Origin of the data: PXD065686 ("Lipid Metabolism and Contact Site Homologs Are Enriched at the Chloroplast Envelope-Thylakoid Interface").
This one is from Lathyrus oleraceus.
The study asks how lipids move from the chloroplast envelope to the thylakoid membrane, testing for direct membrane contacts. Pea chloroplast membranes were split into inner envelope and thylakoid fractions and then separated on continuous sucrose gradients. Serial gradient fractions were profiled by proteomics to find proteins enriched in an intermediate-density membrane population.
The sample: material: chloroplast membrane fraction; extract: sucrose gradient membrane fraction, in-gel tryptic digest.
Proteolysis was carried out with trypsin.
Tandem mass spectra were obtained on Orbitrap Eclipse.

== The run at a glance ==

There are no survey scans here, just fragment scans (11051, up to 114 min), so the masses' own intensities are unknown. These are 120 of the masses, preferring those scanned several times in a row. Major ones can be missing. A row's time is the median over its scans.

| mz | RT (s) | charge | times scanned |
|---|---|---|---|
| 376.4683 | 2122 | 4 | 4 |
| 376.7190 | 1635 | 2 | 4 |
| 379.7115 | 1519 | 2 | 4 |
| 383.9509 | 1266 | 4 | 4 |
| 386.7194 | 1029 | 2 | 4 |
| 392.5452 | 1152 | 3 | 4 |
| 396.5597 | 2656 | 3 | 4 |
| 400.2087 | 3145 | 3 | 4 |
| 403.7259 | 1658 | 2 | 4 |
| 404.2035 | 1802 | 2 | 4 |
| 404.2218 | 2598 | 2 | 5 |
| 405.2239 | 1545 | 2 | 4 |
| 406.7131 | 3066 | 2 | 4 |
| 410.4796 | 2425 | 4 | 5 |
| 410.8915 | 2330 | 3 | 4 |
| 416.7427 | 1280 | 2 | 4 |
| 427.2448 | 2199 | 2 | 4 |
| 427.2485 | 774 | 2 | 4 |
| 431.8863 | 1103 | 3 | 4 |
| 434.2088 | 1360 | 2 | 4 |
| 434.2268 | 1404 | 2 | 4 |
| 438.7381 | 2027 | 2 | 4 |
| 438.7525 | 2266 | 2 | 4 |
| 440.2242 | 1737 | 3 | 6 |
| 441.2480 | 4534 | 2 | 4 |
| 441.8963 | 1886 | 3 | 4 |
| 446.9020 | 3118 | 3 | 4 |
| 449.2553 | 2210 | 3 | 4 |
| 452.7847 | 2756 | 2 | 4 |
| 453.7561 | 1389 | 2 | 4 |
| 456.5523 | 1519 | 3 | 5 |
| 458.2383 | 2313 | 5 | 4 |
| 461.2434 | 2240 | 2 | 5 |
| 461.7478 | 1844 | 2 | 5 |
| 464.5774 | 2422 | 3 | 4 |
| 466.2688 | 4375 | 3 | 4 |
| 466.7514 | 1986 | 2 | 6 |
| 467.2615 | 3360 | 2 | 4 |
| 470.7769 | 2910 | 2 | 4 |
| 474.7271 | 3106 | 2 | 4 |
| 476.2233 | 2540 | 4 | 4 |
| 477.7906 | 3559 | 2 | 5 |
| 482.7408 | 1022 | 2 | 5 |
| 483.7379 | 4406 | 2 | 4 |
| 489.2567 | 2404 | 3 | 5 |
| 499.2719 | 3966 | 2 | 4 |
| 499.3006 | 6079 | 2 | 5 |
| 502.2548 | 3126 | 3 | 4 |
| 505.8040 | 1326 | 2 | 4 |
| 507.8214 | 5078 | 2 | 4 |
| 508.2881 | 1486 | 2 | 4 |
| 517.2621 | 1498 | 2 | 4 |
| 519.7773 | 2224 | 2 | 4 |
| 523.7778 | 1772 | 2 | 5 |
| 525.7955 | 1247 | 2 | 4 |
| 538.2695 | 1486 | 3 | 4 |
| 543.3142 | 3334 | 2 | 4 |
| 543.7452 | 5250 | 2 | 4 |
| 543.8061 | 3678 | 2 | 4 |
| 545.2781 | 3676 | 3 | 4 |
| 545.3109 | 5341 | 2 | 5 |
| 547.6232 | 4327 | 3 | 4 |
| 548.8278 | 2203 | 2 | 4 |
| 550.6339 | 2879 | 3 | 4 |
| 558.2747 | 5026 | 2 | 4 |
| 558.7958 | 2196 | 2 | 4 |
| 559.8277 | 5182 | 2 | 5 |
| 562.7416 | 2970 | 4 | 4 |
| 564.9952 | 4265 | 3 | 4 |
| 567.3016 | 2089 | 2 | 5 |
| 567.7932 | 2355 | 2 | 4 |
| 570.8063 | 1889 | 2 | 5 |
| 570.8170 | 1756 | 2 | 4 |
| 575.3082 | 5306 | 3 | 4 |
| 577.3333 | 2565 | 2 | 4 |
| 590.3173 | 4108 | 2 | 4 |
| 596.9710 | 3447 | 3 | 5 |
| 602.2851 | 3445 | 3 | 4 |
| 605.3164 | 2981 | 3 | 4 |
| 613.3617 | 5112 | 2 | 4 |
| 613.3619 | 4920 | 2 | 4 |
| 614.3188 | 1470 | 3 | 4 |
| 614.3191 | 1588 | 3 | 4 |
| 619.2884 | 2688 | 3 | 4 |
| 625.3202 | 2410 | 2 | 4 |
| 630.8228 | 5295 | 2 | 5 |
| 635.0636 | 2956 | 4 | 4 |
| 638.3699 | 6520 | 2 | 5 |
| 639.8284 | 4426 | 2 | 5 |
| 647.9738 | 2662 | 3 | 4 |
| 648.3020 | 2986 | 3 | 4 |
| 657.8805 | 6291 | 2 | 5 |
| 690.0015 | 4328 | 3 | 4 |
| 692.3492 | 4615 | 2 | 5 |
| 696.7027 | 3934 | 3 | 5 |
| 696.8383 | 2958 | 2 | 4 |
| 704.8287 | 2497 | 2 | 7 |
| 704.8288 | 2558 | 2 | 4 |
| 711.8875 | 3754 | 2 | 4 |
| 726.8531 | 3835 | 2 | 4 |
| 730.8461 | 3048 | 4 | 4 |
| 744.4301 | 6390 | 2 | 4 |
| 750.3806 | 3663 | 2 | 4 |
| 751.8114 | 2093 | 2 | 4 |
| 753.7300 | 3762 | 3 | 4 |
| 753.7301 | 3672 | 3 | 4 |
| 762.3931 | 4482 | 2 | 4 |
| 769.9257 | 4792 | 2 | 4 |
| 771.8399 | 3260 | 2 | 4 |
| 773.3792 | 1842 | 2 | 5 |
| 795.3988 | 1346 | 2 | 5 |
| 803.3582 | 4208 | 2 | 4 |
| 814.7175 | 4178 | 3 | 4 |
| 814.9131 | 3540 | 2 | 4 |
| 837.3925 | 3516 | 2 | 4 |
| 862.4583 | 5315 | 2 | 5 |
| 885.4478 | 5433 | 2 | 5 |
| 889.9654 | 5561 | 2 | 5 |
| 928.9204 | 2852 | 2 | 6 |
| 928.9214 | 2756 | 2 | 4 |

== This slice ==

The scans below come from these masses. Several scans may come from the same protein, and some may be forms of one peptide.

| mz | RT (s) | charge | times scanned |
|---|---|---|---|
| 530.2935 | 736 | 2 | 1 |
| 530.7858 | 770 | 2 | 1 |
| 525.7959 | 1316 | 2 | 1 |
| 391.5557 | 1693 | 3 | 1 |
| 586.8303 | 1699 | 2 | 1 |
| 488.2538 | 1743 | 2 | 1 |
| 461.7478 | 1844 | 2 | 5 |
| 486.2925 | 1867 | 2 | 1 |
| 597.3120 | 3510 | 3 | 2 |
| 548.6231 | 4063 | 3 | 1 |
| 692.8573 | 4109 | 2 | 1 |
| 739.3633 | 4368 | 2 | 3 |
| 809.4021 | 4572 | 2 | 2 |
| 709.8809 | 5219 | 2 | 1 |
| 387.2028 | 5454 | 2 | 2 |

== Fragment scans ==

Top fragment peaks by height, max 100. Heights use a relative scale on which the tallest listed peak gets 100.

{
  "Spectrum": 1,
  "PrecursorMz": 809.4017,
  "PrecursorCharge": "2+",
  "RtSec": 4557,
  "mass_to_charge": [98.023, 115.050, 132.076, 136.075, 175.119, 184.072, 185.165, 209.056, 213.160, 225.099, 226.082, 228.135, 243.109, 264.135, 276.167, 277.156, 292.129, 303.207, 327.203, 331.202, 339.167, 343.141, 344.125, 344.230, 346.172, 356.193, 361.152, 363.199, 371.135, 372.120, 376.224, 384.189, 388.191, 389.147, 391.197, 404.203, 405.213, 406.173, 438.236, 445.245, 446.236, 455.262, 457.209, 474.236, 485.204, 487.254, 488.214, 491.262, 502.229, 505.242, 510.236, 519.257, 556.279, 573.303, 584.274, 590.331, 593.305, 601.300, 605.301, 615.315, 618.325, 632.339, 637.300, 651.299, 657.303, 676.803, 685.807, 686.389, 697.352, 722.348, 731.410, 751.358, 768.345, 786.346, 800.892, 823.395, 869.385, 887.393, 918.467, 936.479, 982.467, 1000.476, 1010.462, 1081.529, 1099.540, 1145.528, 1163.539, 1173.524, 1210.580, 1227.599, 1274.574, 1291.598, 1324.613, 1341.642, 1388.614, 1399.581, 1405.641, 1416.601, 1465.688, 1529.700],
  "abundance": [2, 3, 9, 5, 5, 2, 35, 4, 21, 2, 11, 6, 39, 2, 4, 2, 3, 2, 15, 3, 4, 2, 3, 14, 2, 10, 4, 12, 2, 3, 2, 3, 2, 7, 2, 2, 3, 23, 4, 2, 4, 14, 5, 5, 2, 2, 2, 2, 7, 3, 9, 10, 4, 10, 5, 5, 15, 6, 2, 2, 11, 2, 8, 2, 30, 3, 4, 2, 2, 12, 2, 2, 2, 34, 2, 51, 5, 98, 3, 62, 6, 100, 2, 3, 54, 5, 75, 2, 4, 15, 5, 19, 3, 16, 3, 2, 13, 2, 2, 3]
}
Candidate sequences: {"VLNQYLTEFM[+15.9949]STR": "confident"}
From: PsbP domain-containing protein 1 (KIW84_030677, A0A9D5AUA0)
Peaks accounted for: [(175.119, "y1"), (276.167, "y2"), (363.199, "y3"), (510.236, "y4"), (657.303, "y5"), (786.346, "y6"), (887.393, "y7"), (1000.476, "y8"), (1163.539, "y9"), (1291.598, "y10"), (1405.641, "y11"), (213.160, "b2"), (327.203, "b3"), (455.262, "b4"), (618.325, "b5"), (731.410, "b6"), (346.172, "y3-NH3"), (446.236, "y4-CH4SO"), (593.305, "y5-CH4SO"), (722.348, "y6-CH4SO"), (823.395, "y7-CH4SO"), (869.385, "y7-H2O"), (936.479, "y8-CH4SO"), (982.467, "y8-H2O"), (1099.540, "y9-CH4SO"), (1145.528, "y9-H2O"), (1227.599, "y10-CH4SO"), (1274.574, "y10-NH3"), (637.300, "y10-H2O++"), (1341.642, "y11-CH4SO"), (1388.614, "y11-NH3"), (751.358, "y12-NH3++"), (438.236, "b4-NH3"), (601.300, "b5-NH3"), (1324.613, "b11-H2O"), (185.165, "a2"), (590.331, "a5"), (800.892, "prec-NH3++"), (228.135, "LN internal"), (243.109, "NQ internal"), (264.135, "QY-CO internal"), (277.156, "YL internal"), (292.129, "QY internal"), (356.193, "LNQ internal"), (405.213, "QYL internal"), (406.173, "NQY internal"), (519.257, "LNQY internal"), (136.075, "imm. Y")]

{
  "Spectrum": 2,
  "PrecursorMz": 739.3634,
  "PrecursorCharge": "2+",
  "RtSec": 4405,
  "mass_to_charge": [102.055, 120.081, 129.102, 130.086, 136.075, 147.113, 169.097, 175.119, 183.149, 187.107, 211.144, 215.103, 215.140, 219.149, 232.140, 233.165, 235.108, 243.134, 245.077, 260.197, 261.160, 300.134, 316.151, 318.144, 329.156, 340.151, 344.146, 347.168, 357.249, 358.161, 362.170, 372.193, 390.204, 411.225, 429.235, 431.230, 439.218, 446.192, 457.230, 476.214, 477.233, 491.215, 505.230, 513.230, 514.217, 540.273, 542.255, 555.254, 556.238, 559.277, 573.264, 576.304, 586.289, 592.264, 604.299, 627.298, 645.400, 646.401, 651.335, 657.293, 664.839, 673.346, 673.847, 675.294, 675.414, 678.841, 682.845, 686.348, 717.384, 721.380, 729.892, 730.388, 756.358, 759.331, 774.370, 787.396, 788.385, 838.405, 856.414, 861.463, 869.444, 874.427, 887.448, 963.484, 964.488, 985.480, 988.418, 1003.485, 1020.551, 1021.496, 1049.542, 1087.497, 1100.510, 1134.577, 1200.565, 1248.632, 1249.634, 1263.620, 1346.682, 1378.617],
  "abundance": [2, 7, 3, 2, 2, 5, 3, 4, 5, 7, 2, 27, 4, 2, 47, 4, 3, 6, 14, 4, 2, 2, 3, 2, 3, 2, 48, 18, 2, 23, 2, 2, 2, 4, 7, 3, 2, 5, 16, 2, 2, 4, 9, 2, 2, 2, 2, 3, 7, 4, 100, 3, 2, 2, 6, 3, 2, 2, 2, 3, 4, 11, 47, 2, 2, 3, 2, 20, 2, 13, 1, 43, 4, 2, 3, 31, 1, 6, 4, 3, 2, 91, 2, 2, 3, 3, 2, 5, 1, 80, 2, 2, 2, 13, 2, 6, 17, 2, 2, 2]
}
Candidate sequences: {"VDELFSTIPEDGR": "confident"}
From: NAD(P)-binding domain-containing protein (KIW84_075688, A0A9D4ZZT6)
Peaks accounted for: [(175.119, "y1"), (232.140, "y2"), (347.168, "y3"), (476.214, "y4"), (573.264, "y5"), (686.348, "y6"), (787.396, "y7"), (874.427, "y8"), (1021.496, "y9"), (1134.577, "y10"), (1263.620, "y11"), (215.103, "b2"), (344.146, "b3"), (457.230, "b4"), (604.299, "b5"), (329.156, "y3-H2O"), (555.254, "y5-H2O"), (556.238, "y5-NH3"), (856.414, "y8-H2O"), (1003.485, "y9-H2O"), (559.277, "y10-NH3++"), (439.218, "b4-H2O"), (586.289, "b5-H2O"), (774.370, "b7-H2O"), (887.448, "b8-H2O"), (187.107, "a2"), (316.151, "a3"), (429.235, "a4"), (576.304, "a5"), (183.149, "IP-CO internal"), (211.144, "IP internal"), (215.140, "TI internal"), (233.165, "LF-CO internal"), (235.108, "FS internal"), (243.134, "EL internal"), (245.077, "DE internal"), (261.160, "LF internal"), (340.151, "DEL-H2O internal"), (358.161, "DEL internal"), (372.193, "ELF-H2O internal"), (390.204, "ELF internal"), (477.233, "ELFS internal"), (505.230, "DELF internal"), (102.055, "imm. E"), (120.081, "imm. F")]

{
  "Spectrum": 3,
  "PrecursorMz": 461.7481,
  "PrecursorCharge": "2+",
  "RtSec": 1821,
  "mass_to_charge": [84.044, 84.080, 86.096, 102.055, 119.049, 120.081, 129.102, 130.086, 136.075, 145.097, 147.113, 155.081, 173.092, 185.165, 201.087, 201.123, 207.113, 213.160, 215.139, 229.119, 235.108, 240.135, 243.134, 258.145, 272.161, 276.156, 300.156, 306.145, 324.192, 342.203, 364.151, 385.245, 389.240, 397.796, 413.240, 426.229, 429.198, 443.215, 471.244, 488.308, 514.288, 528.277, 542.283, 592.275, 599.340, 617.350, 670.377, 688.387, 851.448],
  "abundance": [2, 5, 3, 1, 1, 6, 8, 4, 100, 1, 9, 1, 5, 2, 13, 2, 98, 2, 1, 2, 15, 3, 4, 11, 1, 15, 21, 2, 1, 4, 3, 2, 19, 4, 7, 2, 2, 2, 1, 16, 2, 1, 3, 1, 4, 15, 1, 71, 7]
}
Candidate sequences: {"AYAEVLEK": "confident"}
From: NAD(P)-binding domain-containing protein (KIW84_075688, A0A9D4ZZT6)
Peaks accounted for: [(147.113, "y1"), (276.156, "y2"), (389.240, "y3"), (488.308, "y4"), (617.350, "y5"), (688.387, "y6"), (851.448, "y7"), (426.229, "y7++"), (235.108, "b2"), (306.145, "b3"), (129.102, "y1-H2O"), (130.086, "y1-NH3"), (258.145, "y2-H2O"), (599.340, "y5-H2O"), (670.377, "y6-H2O"), (207.113, "a2"), (173.092, "AE-CO internal"), (185.165, "VL-CO internal"), (201.087, "AE internal"), (201.123, "EV-CO internal"), (213.160, "VL internal"), (215.139, "LE-CO internal"), (229.119, "EV internal"), (243.134, "LE internal"), (300.156, "AEV internal"), (324.192, "EVL-H2O internal"), (342.203, "EVL internal"), (364.151, "YAE internal"), (413.240, "AEVL internal"), (471.244, "EVLE internal"), (84.044, "imm. E-H2O"), (84.080, "imm. K-NH3"), (86.096, "imm. L/I"), (102.055, "imm. E"), (136.075, "imm. Y")]

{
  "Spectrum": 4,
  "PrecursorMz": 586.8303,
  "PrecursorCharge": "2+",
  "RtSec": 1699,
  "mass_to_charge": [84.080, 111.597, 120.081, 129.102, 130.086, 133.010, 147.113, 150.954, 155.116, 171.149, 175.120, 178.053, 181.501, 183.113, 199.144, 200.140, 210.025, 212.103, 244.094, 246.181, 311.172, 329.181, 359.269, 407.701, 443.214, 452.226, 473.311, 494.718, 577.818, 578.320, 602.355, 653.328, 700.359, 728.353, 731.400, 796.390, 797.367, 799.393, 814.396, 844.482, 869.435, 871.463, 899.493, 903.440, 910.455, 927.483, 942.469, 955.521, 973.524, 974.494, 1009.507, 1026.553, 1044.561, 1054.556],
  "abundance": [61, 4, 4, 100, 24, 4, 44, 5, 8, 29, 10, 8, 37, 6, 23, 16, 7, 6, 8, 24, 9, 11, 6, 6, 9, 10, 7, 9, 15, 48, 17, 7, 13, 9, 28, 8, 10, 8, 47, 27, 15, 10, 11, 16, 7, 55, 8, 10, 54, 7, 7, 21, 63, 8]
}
Candidate sequences: {"KAELEENLVK": "confident"}
From: Uncharacterized protein (KIW84_074098, A0A9D4VSV0)
Peaks accounted for: [(147.113, "y1"), (246.181, "y2"), (359.269, "y3"), (473.311, "y4"), (602.355, "y5"), (731.400, "y6"), (844.482, "y7"), (973.524, "y8"), (1044.561, "y9"), (200.140, "b2"), (329.181, "b3"), (700.359, "b6"), (814.396, "b7"), (407.701, "b7++"), (927.483, "b8"), (1026.553, "b9"), (129.102, "y1-H2O"), (130.086, "y1-NH3"), (955.521, "y8-H2O"), (183.113, "b2-NH3"), (311.172, "b3-H2O"), (796.390, "b7-H2O"), (797.367, "b7-NH3"), (910.455, "b8-NH3"), (899.493, "a8"), (577.818, "prec-H2O++"), (578.320, "prec-NH3++"), (244.094, "EN internal"), (443.214, "AELE internal"), (84.080, "imm. K-NH3")]

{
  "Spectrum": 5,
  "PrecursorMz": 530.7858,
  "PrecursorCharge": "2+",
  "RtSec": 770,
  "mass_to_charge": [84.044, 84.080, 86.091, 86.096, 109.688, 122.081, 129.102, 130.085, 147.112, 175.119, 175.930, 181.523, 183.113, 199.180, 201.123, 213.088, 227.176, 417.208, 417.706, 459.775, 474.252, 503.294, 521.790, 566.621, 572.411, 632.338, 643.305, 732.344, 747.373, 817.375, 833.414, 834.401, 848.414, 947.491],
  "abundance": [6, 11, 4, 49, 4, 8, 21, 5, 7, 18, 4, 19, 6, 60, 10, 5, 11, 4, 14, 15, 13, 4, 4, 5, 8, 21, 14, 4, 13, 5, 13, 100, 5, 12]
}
Candidate sequences: {"IISN[+0.9840]EEAKR": "confident"}
From: NAD(P)-binding domain-containing protein (KIW84_075688, A0A9D4ZZT6)
Peaks accounted for: [(175.119, "y1"), (503.294, "y4"), (632.338, "y5"), (747.373, "y6"), (834.401, "y7"), (417.706, "y7++"), (947.491, "y8"), (474.252, "y8++"), (227.176, "b2"), (817.375, "y7-NH3"), (199.180, "a2"), (521.790, "prec-H2O++"), (183.113, "IS-H2O internal"), (201.123, "IS internal"), (84.044, "imm. E-H2O"), (84.080, "imm. K-NH3"), (86.096, "imm. L/I")]

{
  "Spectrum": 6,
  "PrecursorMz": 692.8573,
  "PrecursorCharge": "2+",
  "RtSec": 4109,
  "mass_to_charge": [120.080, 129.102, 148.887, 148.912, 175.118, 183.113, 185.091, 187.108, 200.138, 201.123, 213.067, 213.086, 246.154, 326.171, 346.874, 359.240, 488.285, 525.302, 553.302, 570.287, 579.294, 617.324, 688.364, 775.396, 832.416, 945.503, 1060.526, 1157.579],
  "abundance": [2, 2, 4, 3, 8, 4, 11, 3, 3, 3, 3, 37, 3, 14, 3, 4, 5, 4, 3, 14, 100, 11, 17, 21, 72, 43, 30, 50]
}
Candidate sequences: {"AGVPDLGSAQ[+0.9840]ELAR": "confident"}
From: NAD(P)-binding domain-containing protein (KIW84_075688, A0A9D4ZZT6)
Peaks accounted for: [(175.118, "y1"), (246.154, "y2"), (359.240, "y3"), (488.285, "y4"), (617.324, "y5"), (688.364, "y6"), (775.396, "y7"), (832.416, "y8"), (945.503, "y9"), (1060.526, "y10"), (1157.579, "y11"), (579.294, "y11++"), (553.302, "b6"), (570.287, "y11-H2O++"), (200.138, "a3"), (525.302, "a6"), (185.091, "PD-CO internal"), (213.086, "PD internal"), (326.171, "PDL internal")]

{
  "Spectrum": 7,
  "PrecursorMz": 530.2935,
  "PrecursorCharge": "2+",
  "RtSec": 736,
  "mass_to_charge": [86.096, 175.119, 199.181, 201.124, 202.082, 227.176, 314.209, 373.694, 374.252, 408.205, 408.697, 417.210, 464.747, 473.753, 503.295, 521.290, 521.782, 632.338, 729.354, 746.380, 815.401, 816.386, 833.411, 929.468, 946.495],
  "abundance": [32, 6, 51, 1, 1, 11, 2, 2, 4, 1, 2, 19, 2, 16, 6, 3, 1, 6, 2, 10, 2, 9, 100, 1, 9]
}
Against scan 5, this peptide measures about 0.98 Da lighter. The peaks in common include that scan's b2, y1, y4 and y5. Moved by the same mass, divided by the ion's charge: that scan's y6 to 746.380, y7 to 833.411, y7++ to 417.210, y8 to 946.495, y8++ to 473.753.
Candidate sequences: {"IISNEEAKR": "confident"}
From: NAD(P)-binding domain-containing protein (KIW84_075688, A0A9D4ZZT6)
Peaks accounted for: [(175.119, "y1"), (374.252, "y3"), (503.295, "y4"), (632.338, "y5"), (746.380, "y6"), (373.694, "y6++"), (833.411, "y7"), (417.210, "y7++"), (946.495, "y8"), (473.753, "y8++"), (227.176, "b2"), (314.209, "b3"), (729.354, "y6-NH3"), (815.401, "y7-H2O"), (816.386, "y7-NH3"), (408.205, "y7-H2O++"), (408.697, "y7-NH3++"), (929.468, "y8-NH3"), (464.747, "y8-H2O++"), (199.181, "a2"), (521.290, "prec-H2O++"), (521.782, "prec-NH3++"), (201.124, "IS internal"), (202.082, "SN internal"), (86.096, "imm. L/I")]

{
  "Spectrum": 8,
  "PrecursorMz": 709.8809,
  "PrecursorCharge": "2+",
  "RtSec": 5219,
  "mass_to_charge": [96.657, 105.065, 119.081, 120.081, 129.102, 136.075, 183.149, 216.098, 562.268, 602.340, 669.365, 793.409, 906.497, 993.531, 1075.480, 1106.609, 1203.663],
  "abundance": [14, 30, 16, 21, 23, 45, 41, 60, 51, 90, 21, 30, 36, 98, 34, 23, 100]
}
Candidate sequences: {"SQPLSIQ[+0.9840]EFLQK": "tentative", "SQPLSIQEFLQ[+0.9840]K": "tentative"}
From: NAD(P)-binding domain-containing protein (KIW84_075688, A0A9D4ZZT6)
Peaks accounted for (top candidate): [(793.409, "y6"), (906.497, "y7"), (993.531, "y8"), (1106.609, "y9"), (1203.663, "y10"), (602.340, "y10++"), (216.098, "b2"), (129.102, "y1-H2O"), (120.081, "imm. F")]

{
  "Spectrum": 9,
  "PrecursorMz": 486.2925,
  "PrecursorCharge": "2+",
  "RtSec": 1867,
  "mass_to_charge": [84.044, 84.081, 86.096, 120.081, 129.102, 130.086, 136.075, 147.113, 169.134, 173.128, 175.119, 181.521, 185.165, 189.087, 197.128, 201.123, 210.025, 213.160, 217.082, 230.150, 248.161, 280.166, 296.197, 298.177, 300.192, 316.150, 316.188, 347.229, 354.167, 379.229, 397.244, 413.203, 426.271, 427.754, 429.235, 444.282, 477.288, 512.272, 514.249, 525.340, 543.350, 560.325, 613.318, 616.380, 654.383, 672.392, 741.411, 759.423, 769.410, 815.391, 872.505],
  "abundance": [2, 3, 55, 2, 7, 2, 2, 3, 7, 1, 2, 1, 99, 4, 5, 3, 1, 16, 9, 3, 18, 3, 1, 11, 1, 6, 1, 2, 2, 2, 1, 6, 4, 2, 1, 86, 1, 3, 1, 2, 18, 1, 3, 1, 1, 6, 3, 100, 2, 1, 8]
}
Candidate sequences: {"VISEVPVTK": "confident"}
From: Uncharacterized protein (KIW84_074098, A0A9D4VSV0)
Peaks accounted for: [(147.113, "y1"), (248.161, "y2"), (347.229, "y3"), (444.282, "y4"), (543.350, "y5"), (672.392, "y6"), (759.423, "y7"), (872.505, "y8"), (213.160, "b2"), (300.192, "b3"), (429.235, "b4"), (129.102, "y1-H2O"), (130.086, "y1-NH3"), (230.150, "y2-H2O"), (426.271, "y4-H2O"), (525.340, "y5-H2O"), (654.383, "y6-H2O"), (741.411, "y7-H2O"), (427.754, "y8-H2O++"), (185.165, "a2"), (477.288, "prec-H2O++"), (169.134, "VP-CO internal"), (173.128, "IS-CO internal"), (189.087, "SE-CO internal"), (197.128, "VP internal"), (201.123, "IS internal"), (217.082, "SE internal"), (280.166, "PVT-H2O internal"), (296.197, "VPV internal"), (298.177, "PVT internal"), (316.150, "SEV internal"), (397.244, "VPVT internal"), (413.203, "SEVP internal"), (84.044, "imm. E-H2O"), (84.081, "imm. K-NH3"), (86.096, "imm. L/I")]

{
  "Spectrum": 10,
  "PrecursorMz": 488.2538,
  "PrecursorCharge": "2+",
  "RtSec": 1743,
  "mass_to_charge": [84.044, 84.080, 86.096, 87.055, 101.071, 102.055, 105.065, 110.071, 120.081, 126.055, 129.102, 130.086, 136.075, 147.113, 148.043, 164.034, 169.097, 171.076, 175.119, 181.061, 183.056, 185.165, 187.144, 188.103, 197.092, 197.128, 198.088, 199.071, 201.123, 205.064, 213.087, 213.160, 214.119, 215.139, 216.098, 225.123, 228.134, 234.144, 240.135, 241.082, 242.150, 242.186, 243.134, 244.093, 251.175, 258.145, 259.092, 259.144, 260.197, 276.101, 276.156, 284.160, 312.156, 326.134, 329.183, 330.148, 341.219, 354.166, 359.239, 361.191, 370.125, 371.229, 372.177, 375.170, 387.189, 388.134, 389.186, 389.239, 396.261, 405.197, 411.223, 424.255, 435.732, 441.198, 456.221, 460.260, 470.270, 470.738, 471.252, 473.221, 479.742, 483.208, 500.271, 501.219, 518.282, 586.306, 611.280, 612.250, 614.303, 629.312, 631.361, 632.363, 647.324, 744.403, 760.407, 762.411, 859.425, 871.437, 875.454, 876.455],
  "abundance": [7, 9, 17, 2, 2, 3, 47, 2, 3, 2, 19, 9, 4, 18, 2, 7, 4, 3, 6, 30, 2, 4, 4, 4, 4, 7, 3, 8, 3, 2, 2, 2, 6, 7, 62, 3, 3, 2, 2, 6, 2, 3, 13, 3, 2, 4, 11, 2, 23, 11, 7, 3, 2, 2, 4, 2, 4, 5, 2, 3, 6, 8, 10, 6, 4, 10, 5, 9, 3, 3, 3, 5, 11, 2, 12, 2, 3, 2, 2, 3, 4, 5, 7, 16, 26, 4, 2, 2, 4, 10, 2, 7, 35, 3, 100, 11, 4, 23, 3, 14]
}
Candidate sequences: {"SQLEEELK": "confident"}
From: Uncharacterized protein (KIW84_074098, A0A9D4VSV0)
Peaks accounted for: [(147.113, "y1"), (260.197, "y2"), (389.239, "y3"), (518.282, "y4"), (647.324, "y5"), (760.407, "y6"), (216.098, "b2"), (329.183, "b3"), (129.102, "y1-H2O"), (130.086, "y1-NH3"), (242.186, "y2-H2O"), (371.229, "y3-H2O"), (500.271, "y4-H2O"), (629.312, "y5-H2O"), (871.437, "y7-NH3"), (435.732, "y7-H2O++"), (198.088, "b2-H2O"), (199.071, "b2-NH3"), (312.156, "b3-NH3"), (441.198, "b4-NH3"), (188.103, "a2"), (479.742, "prec-NH3++"), (215.139, "LE-CO internal"), (225.123, "LE-H2O internal"), (241.082, "EE-H2O internal"), (242.150, "QL internal"), (243.134, "LE internal"), (259.092, "EE internal"), (354.166, "LEE-H2O internal"), (370.125, "EEE-H2O internal"), (372.177, "LEE internal"), (388.134, "EEE internal"), (501.219, "LEEE internal"), (84.044, "imm. E-H2O"), (84.080, "imm. K-NH3"), (86.096, "imm. L/I"), (101.071, "imm. Q"), (102.055, "imm. E")]

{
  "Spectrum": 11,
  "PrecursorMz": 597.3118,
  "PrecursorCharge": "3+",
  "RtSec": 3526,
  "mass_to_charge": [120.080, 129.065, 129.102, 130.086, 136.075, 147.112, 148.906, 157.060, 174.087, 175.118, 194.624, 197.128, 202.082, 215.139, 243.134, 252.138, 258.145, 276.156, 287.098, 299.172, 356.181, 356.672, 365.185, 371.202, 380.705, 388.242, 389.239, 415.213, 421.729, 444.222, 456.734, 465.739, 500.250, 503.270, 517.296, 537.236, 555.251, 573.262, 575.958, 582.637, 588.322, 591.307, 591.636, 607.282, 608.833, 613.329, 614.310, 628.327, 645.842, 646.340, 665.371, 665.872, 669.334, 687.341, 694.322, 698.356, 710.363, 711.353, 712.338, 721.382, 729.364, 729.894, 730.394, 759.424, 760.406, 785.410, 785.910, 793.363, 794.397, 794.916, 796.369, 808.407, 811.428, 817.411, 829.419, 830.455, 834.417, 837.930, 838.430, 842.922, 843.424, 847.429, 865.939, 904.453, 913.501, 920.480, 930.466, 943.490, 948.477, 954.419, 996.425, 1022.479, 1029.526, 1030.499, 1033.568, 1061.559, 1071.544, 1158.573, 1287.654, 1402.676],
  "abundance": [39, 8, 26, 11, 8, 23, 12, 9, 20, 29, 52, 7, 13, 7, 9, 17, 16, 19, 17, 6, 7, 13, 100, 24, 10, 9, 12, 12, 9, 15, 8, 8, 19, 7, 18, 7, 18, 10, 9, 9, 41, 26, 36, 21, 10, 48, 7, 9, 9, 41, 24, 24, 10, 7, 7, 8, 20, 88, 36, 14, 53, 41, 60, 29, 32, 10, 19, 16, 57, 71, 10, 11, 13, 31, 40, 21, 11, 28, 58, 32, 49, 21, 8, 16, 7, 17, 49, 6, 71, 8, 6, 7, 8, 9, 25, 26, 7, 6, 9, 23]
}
Candidate sequences: {"RVDELFSTIPEDGRR": "confident"}
From: NAD(P)-binding domain-containing protein (KIW84_075688, A0A9D4ZZT6)
Peaks accounted for: [(175.118, "y1"), (388.242, "y3"), (194.624, "y3++"), (503.270, "y4"), (252.138, "y4++"), (729.364, "y6"), (365.185, "y6++"), (421.729, "y7++"), (943.490, "y8"), (645.842, "y11++"), (710.363, "y12++"), (817.411, "y14++"), (371.202, "b3"), (500.250, "b4"), (613.329, "b5"), (380.705, "b6++"), (847.429, "b7"), (948.477, "b8"), (1061.559, "b9"), (1287.654, "b11"), (1402.676, "b12"), (808.407, "b14++"), (243.134, "y4-H2O++"), (711.353, "y6-H2O"), (712.338, "y6-NH3"), (356.181, "y6-H2O++"), (356.672, "y6-NH3++"), (120.080, "b2-NH3++"), (829.419, "b7-H2O"), (415.213, "b7-H2O++"), (930.466, "b8-H2O"), (465.739, "b8-H2O++"), (920.480, "a8"), (1033.568, "a9"), (591.307, "prec-H2O+++"), (591.636, "prec-NH3+++"), (197.128, "TI-H2O internal"), (215.139, "TI internal"), (555.251, "PEDGR internal")]
Further peaks fit a co-eluting peptide: NSEELRETAIEQLEK (3+, m/z 596.97): y1 147.112, b2 202.082, y2 276.156, y3 389.239, y4 517.296, y5 646.340, y6 759.424, y7 830.455

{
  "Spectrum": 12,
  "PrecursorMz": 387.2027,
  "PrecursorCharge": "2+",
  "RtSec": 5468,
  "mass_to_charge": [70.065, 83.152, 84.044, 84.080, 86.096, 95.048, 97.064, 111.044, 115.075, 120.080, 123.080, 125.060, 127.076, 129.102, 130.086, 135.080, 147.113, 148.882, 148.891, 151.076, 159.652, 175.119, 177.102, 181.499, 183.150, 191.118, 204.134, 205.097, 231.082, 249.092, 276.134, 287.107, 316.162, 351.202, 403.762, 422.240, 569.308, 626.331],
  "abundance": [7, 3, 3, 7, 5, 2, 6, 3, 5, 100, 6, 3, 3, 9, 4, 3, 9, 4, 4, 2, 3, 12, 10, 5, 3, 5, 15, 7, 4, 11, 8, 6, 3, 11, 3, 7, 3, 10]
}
Candidate sequences: {"FGFAFGK": "confident"}
From: Chlorophyll a-b binding protein, chloroplastic (KIW84_076717, A0A9D5A3V3)
Peaks accounted for: [(147.113, "y1"), (204.134, "y2"), (351.202, "y3"), (422.240, "y4"), (569.308, "y5"), (626.331, "y6"), (205.097, "b2"), (129.102, "y1-H2O"), (130.086, "y1-NH3"), (177.102, "a2"), (276.134, "GFA internal"), (84.080, "imm. K-NH3"), (120.080, "imm. F")]

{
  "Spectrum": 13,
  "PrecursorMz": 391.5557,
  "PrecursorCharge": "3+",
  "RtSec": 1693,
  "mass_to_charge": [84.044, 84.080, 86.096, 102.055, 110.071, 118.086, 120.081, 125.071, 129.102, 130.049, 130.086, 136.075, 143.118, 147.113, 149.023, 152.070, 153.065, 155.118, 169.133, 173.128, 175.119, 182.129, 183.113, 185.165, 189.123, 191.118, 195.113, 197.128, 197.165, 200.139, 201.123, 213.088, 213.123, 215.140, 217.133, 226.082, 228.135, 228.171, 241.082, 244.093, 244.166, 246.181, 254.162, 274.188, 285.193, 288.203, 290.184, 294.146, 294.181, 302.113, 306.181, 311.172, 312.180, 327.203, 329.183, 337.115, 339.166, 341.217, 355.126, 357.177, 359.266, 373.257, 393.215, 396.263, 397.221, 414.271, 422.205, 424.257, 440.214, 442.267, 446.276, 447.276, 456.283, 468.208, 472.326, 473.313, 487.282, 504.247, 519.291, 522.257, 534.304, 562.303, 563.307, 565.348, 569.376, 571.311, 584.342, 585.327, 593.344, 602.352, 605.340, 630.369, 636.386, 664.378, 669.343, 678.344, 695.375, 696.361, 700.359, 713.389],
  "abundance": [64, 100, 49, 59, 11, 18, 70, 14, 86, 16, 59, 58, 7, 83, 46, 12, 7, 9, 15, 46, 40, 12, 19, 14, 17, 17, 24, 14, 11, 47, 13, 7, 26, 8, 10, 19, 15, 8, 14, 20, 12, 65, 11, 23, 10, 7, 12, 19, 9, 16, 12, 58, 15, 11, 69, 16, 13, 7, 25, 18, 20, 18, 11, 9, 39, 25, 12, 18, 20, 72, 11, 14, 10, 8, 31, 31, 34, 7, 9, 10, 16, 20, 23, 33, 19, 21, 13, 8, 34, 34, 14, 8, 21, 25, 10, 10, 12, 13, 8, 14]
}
Same neutral mass as scan 4, at another charge and at about the same time. The peaks in common include scan 4's b2, b3, b6, y1, y2, y3, y4 and y5.
Candidate sequences: {"KAELEENLVK": "confident"}
From: Uncharacterized protein (KIW84_074098, A0A9D4VSV0)
Peaks accounted for: [(147.113, "y1"), (246.181, "y2"), (359.266, "y3"), (473.313, "y4"), (602.352, "y5"), (200.139, "b2"), (329.183, "b3"), (442.267, "b4"), (571.311, "b5"), (700.359, "b6"), (129.102, "y1-H2O"), (130.086, "y1-NH3"), (228.171, "y2-H2O"), (456.283, "y4-NH3"), (584.342, "y5-H2O"), (585.327, "y5-NH3"), (713.389, "y6-H2O"), (182.129, "b2-H2O"), (183.113, "b2-NH3"), (311.172, "b3-H2O"), (424.257, "b4-H2O"), (213.123, "b4-NH3++"), (414.271, "a4"), (327.203, "NLV internal"), (339.166, "ENL-H2O internal"), (357.177, "ENL internal"), (84.044, "imm. E-H2O"), (84.080, "imm. K-NH3"), (86.096, "imm. L/I"), (102.055, "imm. E")]

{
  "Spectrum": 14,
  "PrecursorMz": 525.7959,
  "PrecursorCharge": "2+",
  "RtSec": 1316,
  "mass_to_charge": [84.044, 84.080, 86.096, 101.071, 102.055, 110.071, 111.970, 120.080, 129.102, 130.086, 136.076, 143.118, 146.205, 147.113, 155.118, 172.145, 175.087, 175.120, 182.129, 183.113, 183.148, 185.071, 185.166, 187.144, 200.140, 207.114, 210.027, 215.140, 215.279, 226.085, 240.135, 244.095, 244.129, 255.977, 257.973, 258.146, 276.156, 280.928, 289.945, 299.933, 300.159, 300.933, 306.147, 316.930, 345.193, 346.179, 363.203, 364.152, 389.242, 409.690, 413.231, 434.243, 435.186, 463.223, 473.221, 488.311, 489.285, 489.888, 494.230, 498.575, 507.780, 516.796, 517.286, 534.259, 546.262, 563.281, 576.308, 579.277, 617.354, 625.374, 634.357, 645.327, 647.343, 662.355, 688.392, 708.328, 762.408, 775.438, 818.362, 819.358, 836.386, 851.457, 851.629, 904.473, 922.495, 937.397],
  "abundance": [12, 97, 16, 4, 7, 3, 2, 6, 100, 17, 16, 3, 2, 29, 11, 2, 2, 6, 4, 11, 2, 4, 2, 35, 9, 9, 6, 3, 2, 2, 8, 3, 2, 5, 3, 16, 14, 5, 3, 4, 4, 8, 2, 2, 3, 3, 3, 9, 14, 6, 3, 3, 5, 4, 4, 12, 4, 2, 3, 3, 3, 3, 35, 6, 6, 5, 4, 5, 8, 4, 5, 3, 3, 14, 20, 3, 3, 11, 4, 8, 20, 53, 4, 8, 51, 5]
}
Compared with scan 3, the neutral mass is about 128.10 Da heavier. The peaks in common include scan 3's y1, y2, y3, y4, y5, y6 and y7. Moved by the same mass: that scan's b2 to 363.203 (b3 here), b3 to 434.243 (b4 here).
Candidate sequences: {"KAYAEVLEK": "confident"}
From: NAD(P)-binding domain-containing protein (KIW84_075688, A0A9D4ZZT6)
Peaks accounted for: [(147.113, "y1"), (276.156, "y2"), (389.242, "y3"), (488.311, "y4"), (617.354, "y5"), (688.392, "y6"), (851.457, "y7"), (922.495, "y8"), (200.140, "b2"), (363.203, "b3"), (434.243, "b4"), (563.281, "b5"), (662.355, "b6"), (775.438, "b7"), (904.473, "b8"), (129.102, "y1-H2O"), (130.086, "y1-NH3"), (258.146, "y2-H2O"), (182.129, "b2-H2O"), (183.113, "b2-NH3"), (345.193, "b3-H2O"), (346.179, "b3-NH3"), (546.262, "b5-NH3"), (645.327, "b6-NH3"), (172.145, "a2"), (634.357, "a6"), (516.796, "prec-H2O++"), (517.286, "prec-NH3++"), (300.159, "AEV internal"), (306.147, "AYA internal"), (364.152, "YAE internal"), (463.223, "YAEV internal"), (84.044, "imm. E-H2O"), (84.080, "imm. K-NH3"), (86.096, "imm. L/I"), (102.055, "imm. E"), (136.076, "imm. Y")]

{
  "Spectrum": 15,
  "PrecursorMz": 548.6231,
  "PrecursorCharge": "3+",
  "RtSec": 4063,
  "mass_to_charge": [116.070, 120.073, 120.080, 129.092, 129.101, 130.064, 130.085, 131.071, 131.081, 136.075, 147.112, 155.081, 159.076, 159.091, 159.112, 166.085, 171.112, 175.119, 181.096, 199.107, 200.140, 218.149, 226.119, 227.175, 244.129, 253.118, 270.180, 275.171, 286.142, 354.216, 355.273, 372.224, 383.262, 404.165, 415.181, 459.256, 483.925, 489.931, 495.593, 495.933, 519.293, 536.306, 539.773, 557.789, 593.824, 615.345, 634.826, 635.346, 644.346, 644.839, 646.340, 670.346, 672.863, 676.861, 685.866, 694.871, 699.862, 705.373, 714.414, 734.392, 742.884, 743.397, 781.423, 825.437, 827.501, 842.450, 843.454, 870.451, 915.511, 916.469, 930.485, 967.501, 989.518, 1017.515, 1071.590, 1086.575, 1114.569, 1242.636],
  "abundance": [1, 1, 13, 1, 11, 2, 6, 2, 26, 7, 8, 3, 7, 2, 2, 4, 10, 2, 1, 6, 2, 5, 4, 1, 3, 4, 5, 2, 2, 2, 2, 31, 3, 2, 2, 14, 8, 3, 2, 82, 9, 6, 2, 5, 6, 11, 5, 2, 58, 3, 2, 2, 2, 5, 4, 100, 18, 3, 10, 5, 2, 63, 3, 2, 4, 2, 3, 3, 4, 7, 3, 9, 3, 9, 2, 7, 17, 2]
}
Candidate sequences: {"SAPTTDRPLWFPGAK": "confident"}
From: Chlorophyll a-b binding protein, chloroplastic (KIW84_076717, A0A9D5A3V3)
Peaks accounted for: [(147.112, "y1"), (218.149, "y2"), (275.171, "y3"), (372.224, "y4"), (519.293, "y5"), (705.373, "y6"), (915.511, "y8"), (536.306, "y9++"), (593.824, "y10++"), (644.346, "y11++"), (694.871, "y12++"), (743.397, "y13++"), (495.933, "y13+++"), (159.076, "b2"), (129.101, "y1-H2O"), (130.085, "y1-NH3"), (200.140, "y2-H2O"), (354.216, "y4-H2O"), (635.346, "y11-H2O++"), (685.866, "y12-H2O++"), (734.392, "y13-H2O++"), (131.081, "a2"), (155.081, "PG internal"), (171.112, "PT-CO internal"), (181.096, "PT-H2O internal"), (199.107, "PT internal"), (226.119, "PGA internal"), (415.181, "PTTD internal"), (120.080, "imm. F"), (159.091, "imm. W")]
Further peaks fit a co-eluting peptide: GVLLVGVPGTGK (2+, m/z 548.84): b3 270.180, b4 383.262, y5 459.256, y7 615.345, y8 714.414, y9 827.501

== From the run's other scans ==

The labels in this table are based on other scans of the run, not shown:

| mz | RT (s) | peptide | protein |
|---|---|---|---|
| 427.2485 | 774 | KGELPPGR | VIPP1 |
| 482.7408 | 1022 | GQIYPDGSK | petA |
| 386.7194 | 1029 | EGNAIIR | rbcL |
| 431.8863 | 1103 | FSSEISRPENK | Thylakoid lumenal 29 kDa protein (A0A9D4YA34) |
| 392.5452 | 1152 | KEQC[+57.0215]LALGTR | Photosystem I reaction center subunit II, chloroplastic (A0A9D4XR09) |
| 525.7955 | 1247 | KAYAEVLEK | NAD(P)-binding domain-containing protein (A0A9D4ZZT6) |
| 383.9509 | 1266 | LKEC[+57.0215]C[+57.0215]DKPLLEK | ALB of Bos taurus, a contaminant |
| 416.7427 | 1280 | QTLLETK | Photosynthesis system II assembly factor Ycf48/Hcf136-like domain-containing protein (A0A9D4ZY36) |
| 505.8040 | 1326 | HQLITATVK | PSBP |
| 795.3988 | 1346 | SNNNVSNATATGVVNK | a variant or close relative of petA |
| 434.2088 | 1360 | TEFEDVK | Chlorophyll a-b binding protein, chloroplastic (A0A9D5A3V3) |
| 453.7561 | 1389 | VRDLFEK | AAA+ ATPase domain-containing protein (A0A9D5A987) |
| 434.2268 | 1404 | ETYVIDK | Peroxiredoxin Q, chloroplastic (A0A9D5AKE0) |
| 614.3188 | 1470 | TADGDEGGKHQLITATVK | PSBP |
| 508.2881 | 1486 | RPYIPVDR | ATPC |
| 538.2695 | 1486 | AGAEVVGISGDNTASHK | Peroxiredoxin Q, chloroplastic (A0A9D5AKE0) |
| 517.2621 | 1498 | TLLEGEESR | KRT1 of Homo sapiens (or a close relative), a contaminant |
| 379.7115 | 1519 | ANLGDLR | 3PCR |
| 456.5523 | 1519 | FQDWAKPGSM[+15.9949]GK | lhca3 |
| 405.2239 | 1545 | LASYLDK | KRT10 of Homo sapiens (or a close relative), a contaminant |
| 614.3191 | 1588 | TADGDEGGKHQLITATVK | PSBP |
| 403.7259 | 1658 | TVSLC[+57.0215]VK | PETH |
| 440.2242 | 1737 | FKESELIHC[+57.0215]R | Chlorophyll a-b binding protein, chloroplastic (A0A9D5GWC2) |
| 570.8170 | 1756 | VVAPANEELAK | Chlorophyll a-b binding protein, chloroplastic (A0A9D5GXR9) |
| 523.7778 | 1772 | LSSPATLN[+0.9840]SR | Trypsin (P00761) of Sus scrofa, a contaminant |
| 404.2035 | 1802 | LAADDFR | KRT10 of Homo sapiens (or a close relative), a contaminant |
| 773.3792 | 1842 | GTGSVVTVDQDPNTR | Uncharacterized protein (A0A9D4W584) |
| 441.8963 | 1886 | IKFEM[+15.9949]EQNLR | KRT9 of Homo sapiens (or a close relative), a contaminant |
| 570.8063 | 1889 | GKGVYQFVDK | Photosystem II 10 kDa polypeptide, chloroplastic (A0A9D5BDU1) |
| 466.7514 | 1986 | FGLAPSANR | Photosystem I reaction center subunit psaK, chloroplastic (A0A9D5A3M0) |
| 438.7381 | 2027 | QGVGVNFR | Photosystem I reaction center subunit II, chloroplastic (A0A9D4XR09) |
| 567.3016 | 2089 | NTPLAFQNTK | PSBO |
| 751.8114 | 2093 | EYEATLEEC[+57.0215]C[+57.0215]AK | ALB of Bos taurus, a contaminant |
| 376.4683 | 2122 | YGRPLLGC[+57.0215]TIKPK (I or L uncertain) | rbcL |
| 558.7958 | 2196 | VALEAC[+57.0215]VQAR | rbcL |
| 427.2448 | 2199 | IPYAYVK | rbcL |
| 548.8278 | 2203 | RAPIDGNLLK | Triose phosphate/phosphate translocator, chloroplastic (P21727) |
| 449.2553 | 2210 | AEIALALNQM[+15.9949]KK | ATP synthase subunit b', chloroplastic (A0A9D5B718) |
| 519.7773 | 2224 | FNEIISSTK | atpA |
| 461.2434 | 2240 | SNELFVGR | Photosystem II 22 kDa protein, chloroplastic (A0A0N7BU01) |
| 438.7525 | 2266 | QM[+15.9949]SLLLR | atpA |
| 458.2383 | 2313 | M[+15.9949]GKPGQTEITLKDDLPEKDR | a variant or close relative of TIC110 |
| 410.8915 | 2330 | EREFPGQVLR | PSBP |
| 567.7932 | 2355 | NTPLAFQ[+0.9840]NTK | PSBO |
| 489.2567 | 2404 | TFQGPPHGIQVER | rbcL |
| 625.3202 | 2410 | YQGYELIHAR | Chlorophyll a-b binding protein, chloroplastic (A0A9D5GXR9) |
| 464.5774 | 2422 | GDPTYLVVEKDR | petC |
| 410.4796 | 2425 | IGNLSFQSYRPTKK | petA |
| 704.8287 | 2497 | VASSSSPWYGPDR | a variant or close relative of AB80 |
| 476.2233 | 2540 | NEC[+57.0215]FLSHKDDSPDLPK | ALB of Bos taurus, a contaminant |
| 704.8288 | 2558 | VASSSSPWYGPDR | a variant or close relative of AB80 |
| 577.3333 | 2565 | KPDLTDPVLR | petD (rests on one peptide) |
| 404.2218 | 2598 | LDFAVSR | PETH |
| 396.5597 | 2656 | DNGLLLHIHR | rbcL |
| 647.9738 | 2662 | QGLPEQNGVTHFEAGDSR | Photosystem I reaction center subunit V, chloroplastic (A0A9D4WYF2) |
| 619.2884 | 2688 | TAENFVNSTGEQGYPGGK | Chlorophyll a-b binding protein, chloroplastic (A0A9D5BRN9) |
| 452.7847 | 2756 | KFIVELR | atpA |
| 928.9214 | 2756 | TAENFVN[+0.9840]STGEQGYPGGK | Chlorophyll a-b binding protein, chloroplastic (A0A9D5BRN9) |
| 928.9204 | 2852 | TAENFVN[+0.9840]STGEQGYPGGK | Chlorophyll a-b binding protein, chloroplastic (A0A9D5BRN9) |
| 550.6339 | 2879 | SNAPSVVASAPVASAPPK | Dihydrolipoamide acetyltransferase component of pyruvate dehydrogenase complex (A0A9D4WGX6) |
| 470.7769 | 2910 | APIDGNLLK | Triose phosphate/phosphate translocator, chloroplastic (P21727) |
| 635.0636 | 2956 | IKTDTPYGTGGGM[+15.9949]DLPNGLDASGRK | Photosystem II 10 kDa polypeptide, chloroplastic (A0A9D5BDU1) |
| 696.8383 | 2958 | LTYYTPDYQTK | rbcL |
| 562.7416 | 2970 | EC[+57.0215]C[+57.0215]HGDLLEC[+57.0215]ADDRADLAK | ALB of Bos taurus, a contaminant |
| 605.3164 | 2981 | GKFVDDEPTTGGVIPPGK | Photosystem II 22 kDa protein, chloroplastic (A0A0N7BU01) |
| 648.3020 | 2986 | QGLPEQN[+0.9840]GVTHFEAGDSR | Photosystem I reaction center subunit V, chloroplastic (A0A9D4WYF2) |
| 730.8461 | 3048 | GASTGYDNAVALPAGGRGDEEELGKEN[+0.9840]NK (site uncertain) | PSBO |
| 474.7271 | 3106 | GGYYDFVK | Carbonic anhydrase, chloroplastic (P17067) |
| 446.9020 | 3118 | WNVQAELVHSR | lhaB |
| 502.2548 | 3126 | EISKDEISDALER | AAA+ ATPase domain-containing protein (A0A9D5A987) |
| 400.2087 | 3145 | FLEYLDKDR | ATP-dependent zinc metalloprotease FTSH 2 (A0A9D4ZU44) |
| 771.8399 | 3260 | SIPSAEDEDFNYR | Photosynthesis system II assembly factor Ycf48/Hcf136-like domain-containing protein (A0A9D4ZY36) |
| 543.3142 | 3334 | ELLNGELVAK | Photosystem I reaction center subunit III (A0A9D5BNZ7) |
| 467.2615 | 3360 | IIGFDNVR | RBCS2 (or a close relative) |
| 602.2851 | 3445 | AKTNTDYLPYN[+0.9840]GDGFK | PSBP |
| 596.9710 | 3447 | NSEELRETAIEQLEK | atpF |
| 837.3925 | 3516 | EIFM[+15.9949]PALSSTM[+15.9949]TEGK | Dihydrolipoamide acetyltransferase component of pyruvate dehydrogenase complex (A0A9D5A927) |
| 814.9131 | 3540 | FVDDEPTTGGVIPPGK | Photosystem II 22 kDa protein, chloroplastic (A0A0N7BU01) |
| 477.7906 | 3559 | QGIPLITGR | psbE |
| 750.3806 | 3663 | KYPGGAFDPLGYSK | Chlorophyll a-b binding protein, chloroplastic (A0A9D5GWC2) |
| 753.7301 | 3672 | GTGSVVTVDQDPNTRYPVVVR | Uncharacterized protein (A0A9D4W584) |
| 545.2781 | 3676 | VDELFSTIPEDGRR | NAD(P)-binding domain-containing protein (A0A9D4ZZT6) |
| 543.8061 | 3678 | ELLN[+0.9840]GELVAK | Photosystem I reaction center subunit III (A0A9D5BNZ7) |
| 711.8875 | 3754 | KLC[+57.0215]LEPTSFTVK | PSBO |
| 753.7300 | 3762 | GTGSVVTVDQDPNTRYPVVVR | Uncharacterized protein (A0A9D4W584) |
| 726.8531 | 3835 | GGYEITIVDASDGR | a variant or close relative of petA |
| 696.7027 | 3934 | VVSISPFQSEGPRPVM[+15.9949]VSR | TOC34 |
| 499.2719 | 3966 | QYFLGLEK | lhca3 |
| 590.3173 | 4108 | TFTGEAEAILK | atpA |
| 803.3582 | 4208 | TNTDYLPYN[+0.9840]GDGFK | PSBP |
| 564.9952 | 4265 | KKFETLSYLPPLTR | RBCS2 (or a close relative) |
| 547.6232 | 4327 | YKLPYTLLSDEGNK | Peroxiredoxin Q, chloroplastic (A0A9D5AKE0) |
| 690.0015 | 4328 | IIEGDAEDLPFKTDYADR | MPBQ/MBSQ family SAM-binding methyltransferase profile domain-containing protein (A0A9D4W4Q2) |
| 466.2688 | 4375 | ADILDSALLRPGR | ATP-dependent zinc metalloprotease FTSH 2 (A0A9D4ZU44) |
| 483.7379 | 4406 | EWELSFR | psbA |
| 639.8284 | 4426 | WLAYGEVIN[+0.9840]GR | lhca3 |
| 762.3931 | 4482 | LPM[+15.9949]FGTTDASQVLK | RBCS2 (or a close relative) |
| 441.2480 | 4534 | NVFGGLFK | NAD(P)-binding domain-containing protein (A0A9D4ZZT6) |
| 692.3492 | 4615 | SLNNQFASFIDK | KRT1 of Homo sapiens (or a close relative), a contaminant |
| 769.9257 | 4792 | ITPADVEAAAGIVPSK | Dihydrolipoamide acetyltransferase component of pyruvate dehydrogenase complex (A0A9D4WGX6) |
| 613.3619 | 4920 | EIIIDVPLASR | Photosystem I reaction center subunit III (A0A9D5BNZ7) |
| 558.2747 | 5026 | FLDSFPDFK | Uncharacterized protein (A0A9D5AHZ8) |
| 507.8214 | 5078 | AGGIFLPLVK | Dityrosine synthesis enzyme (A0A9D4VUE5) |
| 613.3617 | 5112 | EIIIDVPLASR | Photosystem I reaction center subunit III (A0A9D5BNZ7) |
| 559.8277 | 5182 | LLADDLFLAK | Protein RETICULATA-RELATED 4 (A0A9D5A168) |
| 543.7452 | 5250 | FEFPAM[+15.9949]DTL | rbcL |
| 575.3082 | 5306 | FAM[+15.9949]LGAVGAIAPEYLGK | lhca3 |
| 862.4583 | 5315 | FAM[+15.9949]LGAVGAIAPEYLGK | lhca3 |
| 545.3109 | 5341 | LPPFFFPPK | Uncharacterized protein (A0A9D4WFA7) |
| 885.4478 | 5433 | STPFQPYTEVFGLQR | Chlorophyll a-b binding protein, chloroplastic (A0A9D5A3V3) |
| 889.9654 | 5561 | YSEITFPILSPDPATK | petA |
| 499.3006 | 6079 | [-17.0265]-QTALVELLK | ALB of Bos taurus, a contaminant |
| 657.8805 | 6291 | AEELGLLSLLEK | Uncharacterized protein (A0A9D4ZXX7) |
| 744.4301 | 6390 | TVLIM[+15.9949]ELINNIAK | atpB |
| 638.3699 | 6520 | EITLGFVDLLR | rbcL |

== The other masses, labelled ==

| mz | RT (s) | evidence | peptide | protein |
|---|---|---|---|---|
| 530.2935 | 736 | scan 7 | IISNEEAKR | NAD(P)-binding domain-containing protein (A0A9D4ZZT6) |
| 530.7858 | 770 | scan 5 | IISN[+0.9840]EEAKR | NAD(P)-binding domain-containing protein (A0A9D4ZZT6) |
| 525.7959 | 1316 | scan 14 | KAYAEVLEK | NAD(P)-binding domain-containing protein (A0A9D4ZZT6) |
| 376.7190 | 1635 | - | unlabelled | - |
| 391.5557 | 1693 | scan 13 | KAELEENLVK | Uncharacterized protein (A0A9D4VSV0) |
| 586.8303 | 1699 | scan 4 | KAELEENLVK | Uncharacterized protein (A0A9D4VSV0) |
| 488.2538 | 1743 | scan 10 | SQLEEELK | Uncharacterized protein (A0A9D4VSV0) |
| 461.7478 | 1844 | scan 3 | AYAEVLEK | NAD(P)-binding domain-containing protein (A0A9D4ZZT6) |
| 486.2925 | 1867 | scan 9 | VISEVPVTK | Uncharacterized protein (A0A9D4VSV0) |
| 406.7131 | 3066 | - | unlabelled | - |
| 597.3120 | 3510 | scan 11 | RVDELFSTIPEDGRR | NAD(P)-binding domain-containing protein (A0A9D4ZZT6) |
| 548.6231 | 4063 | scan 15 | SAPTTDRPLWFPGAK | Chlorophyll a-b binding protein, chloroplastic (A0A9D5A3V3) |
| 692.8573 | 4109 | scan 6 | AGVPDLGSAQ[+0.9840]ELAR | NAD(P)-binding domain-containing protein (A0A9D4ZZT6) |
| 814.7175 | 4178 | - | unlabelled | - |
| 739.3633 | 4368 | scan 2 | VDELFSTIPEDGR | NAD(P)-binding domain-containing protein (A0A9D4ZZT6) |
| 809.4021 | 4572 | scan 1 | VLNQYLTEFM[+15.9949]STR | PsbP domain-containing protein 1 (A0A9D5AUA0) |
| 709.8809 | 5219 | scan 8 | SQPLSIQ[+0.9840]EFLQK (site uncertain) | NAD(P)-binding domain-containing protein (A0A9D4ZZT6) |
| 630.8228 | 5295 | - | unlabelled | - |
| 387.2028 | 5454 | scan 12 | FGFAFGK | Chlorophyll a-b binding protein, chloroplastic (A0A9D5A3V3) |

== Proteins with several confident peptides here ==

- Scans 2, 3, 5, 6, 7, 8, 11 and 14: 7 peptides of NAD(P)-binding domain-containing protein (KIW84_075688, A0A9D4ZZT6). These scans cover residues 137-150, 157-165, 254-265 and 343-366 of its 503 residues.
- Scans 4, 9, 10 and 13: 3 peptides of Uncharacterized protein (KIW84_074098, A0A9D4VSV0). These scans cover residues 7-15, 577-584 and 997-1006 of its 1360 residues.
- Scans 12 and 15: 2 peptides of Chlorophyll a-b binding protein, chloroplastic (KIW84_076717, A0A9D5A3V3). These scans cover residues 33-39 and 50-64 of its 291 residues.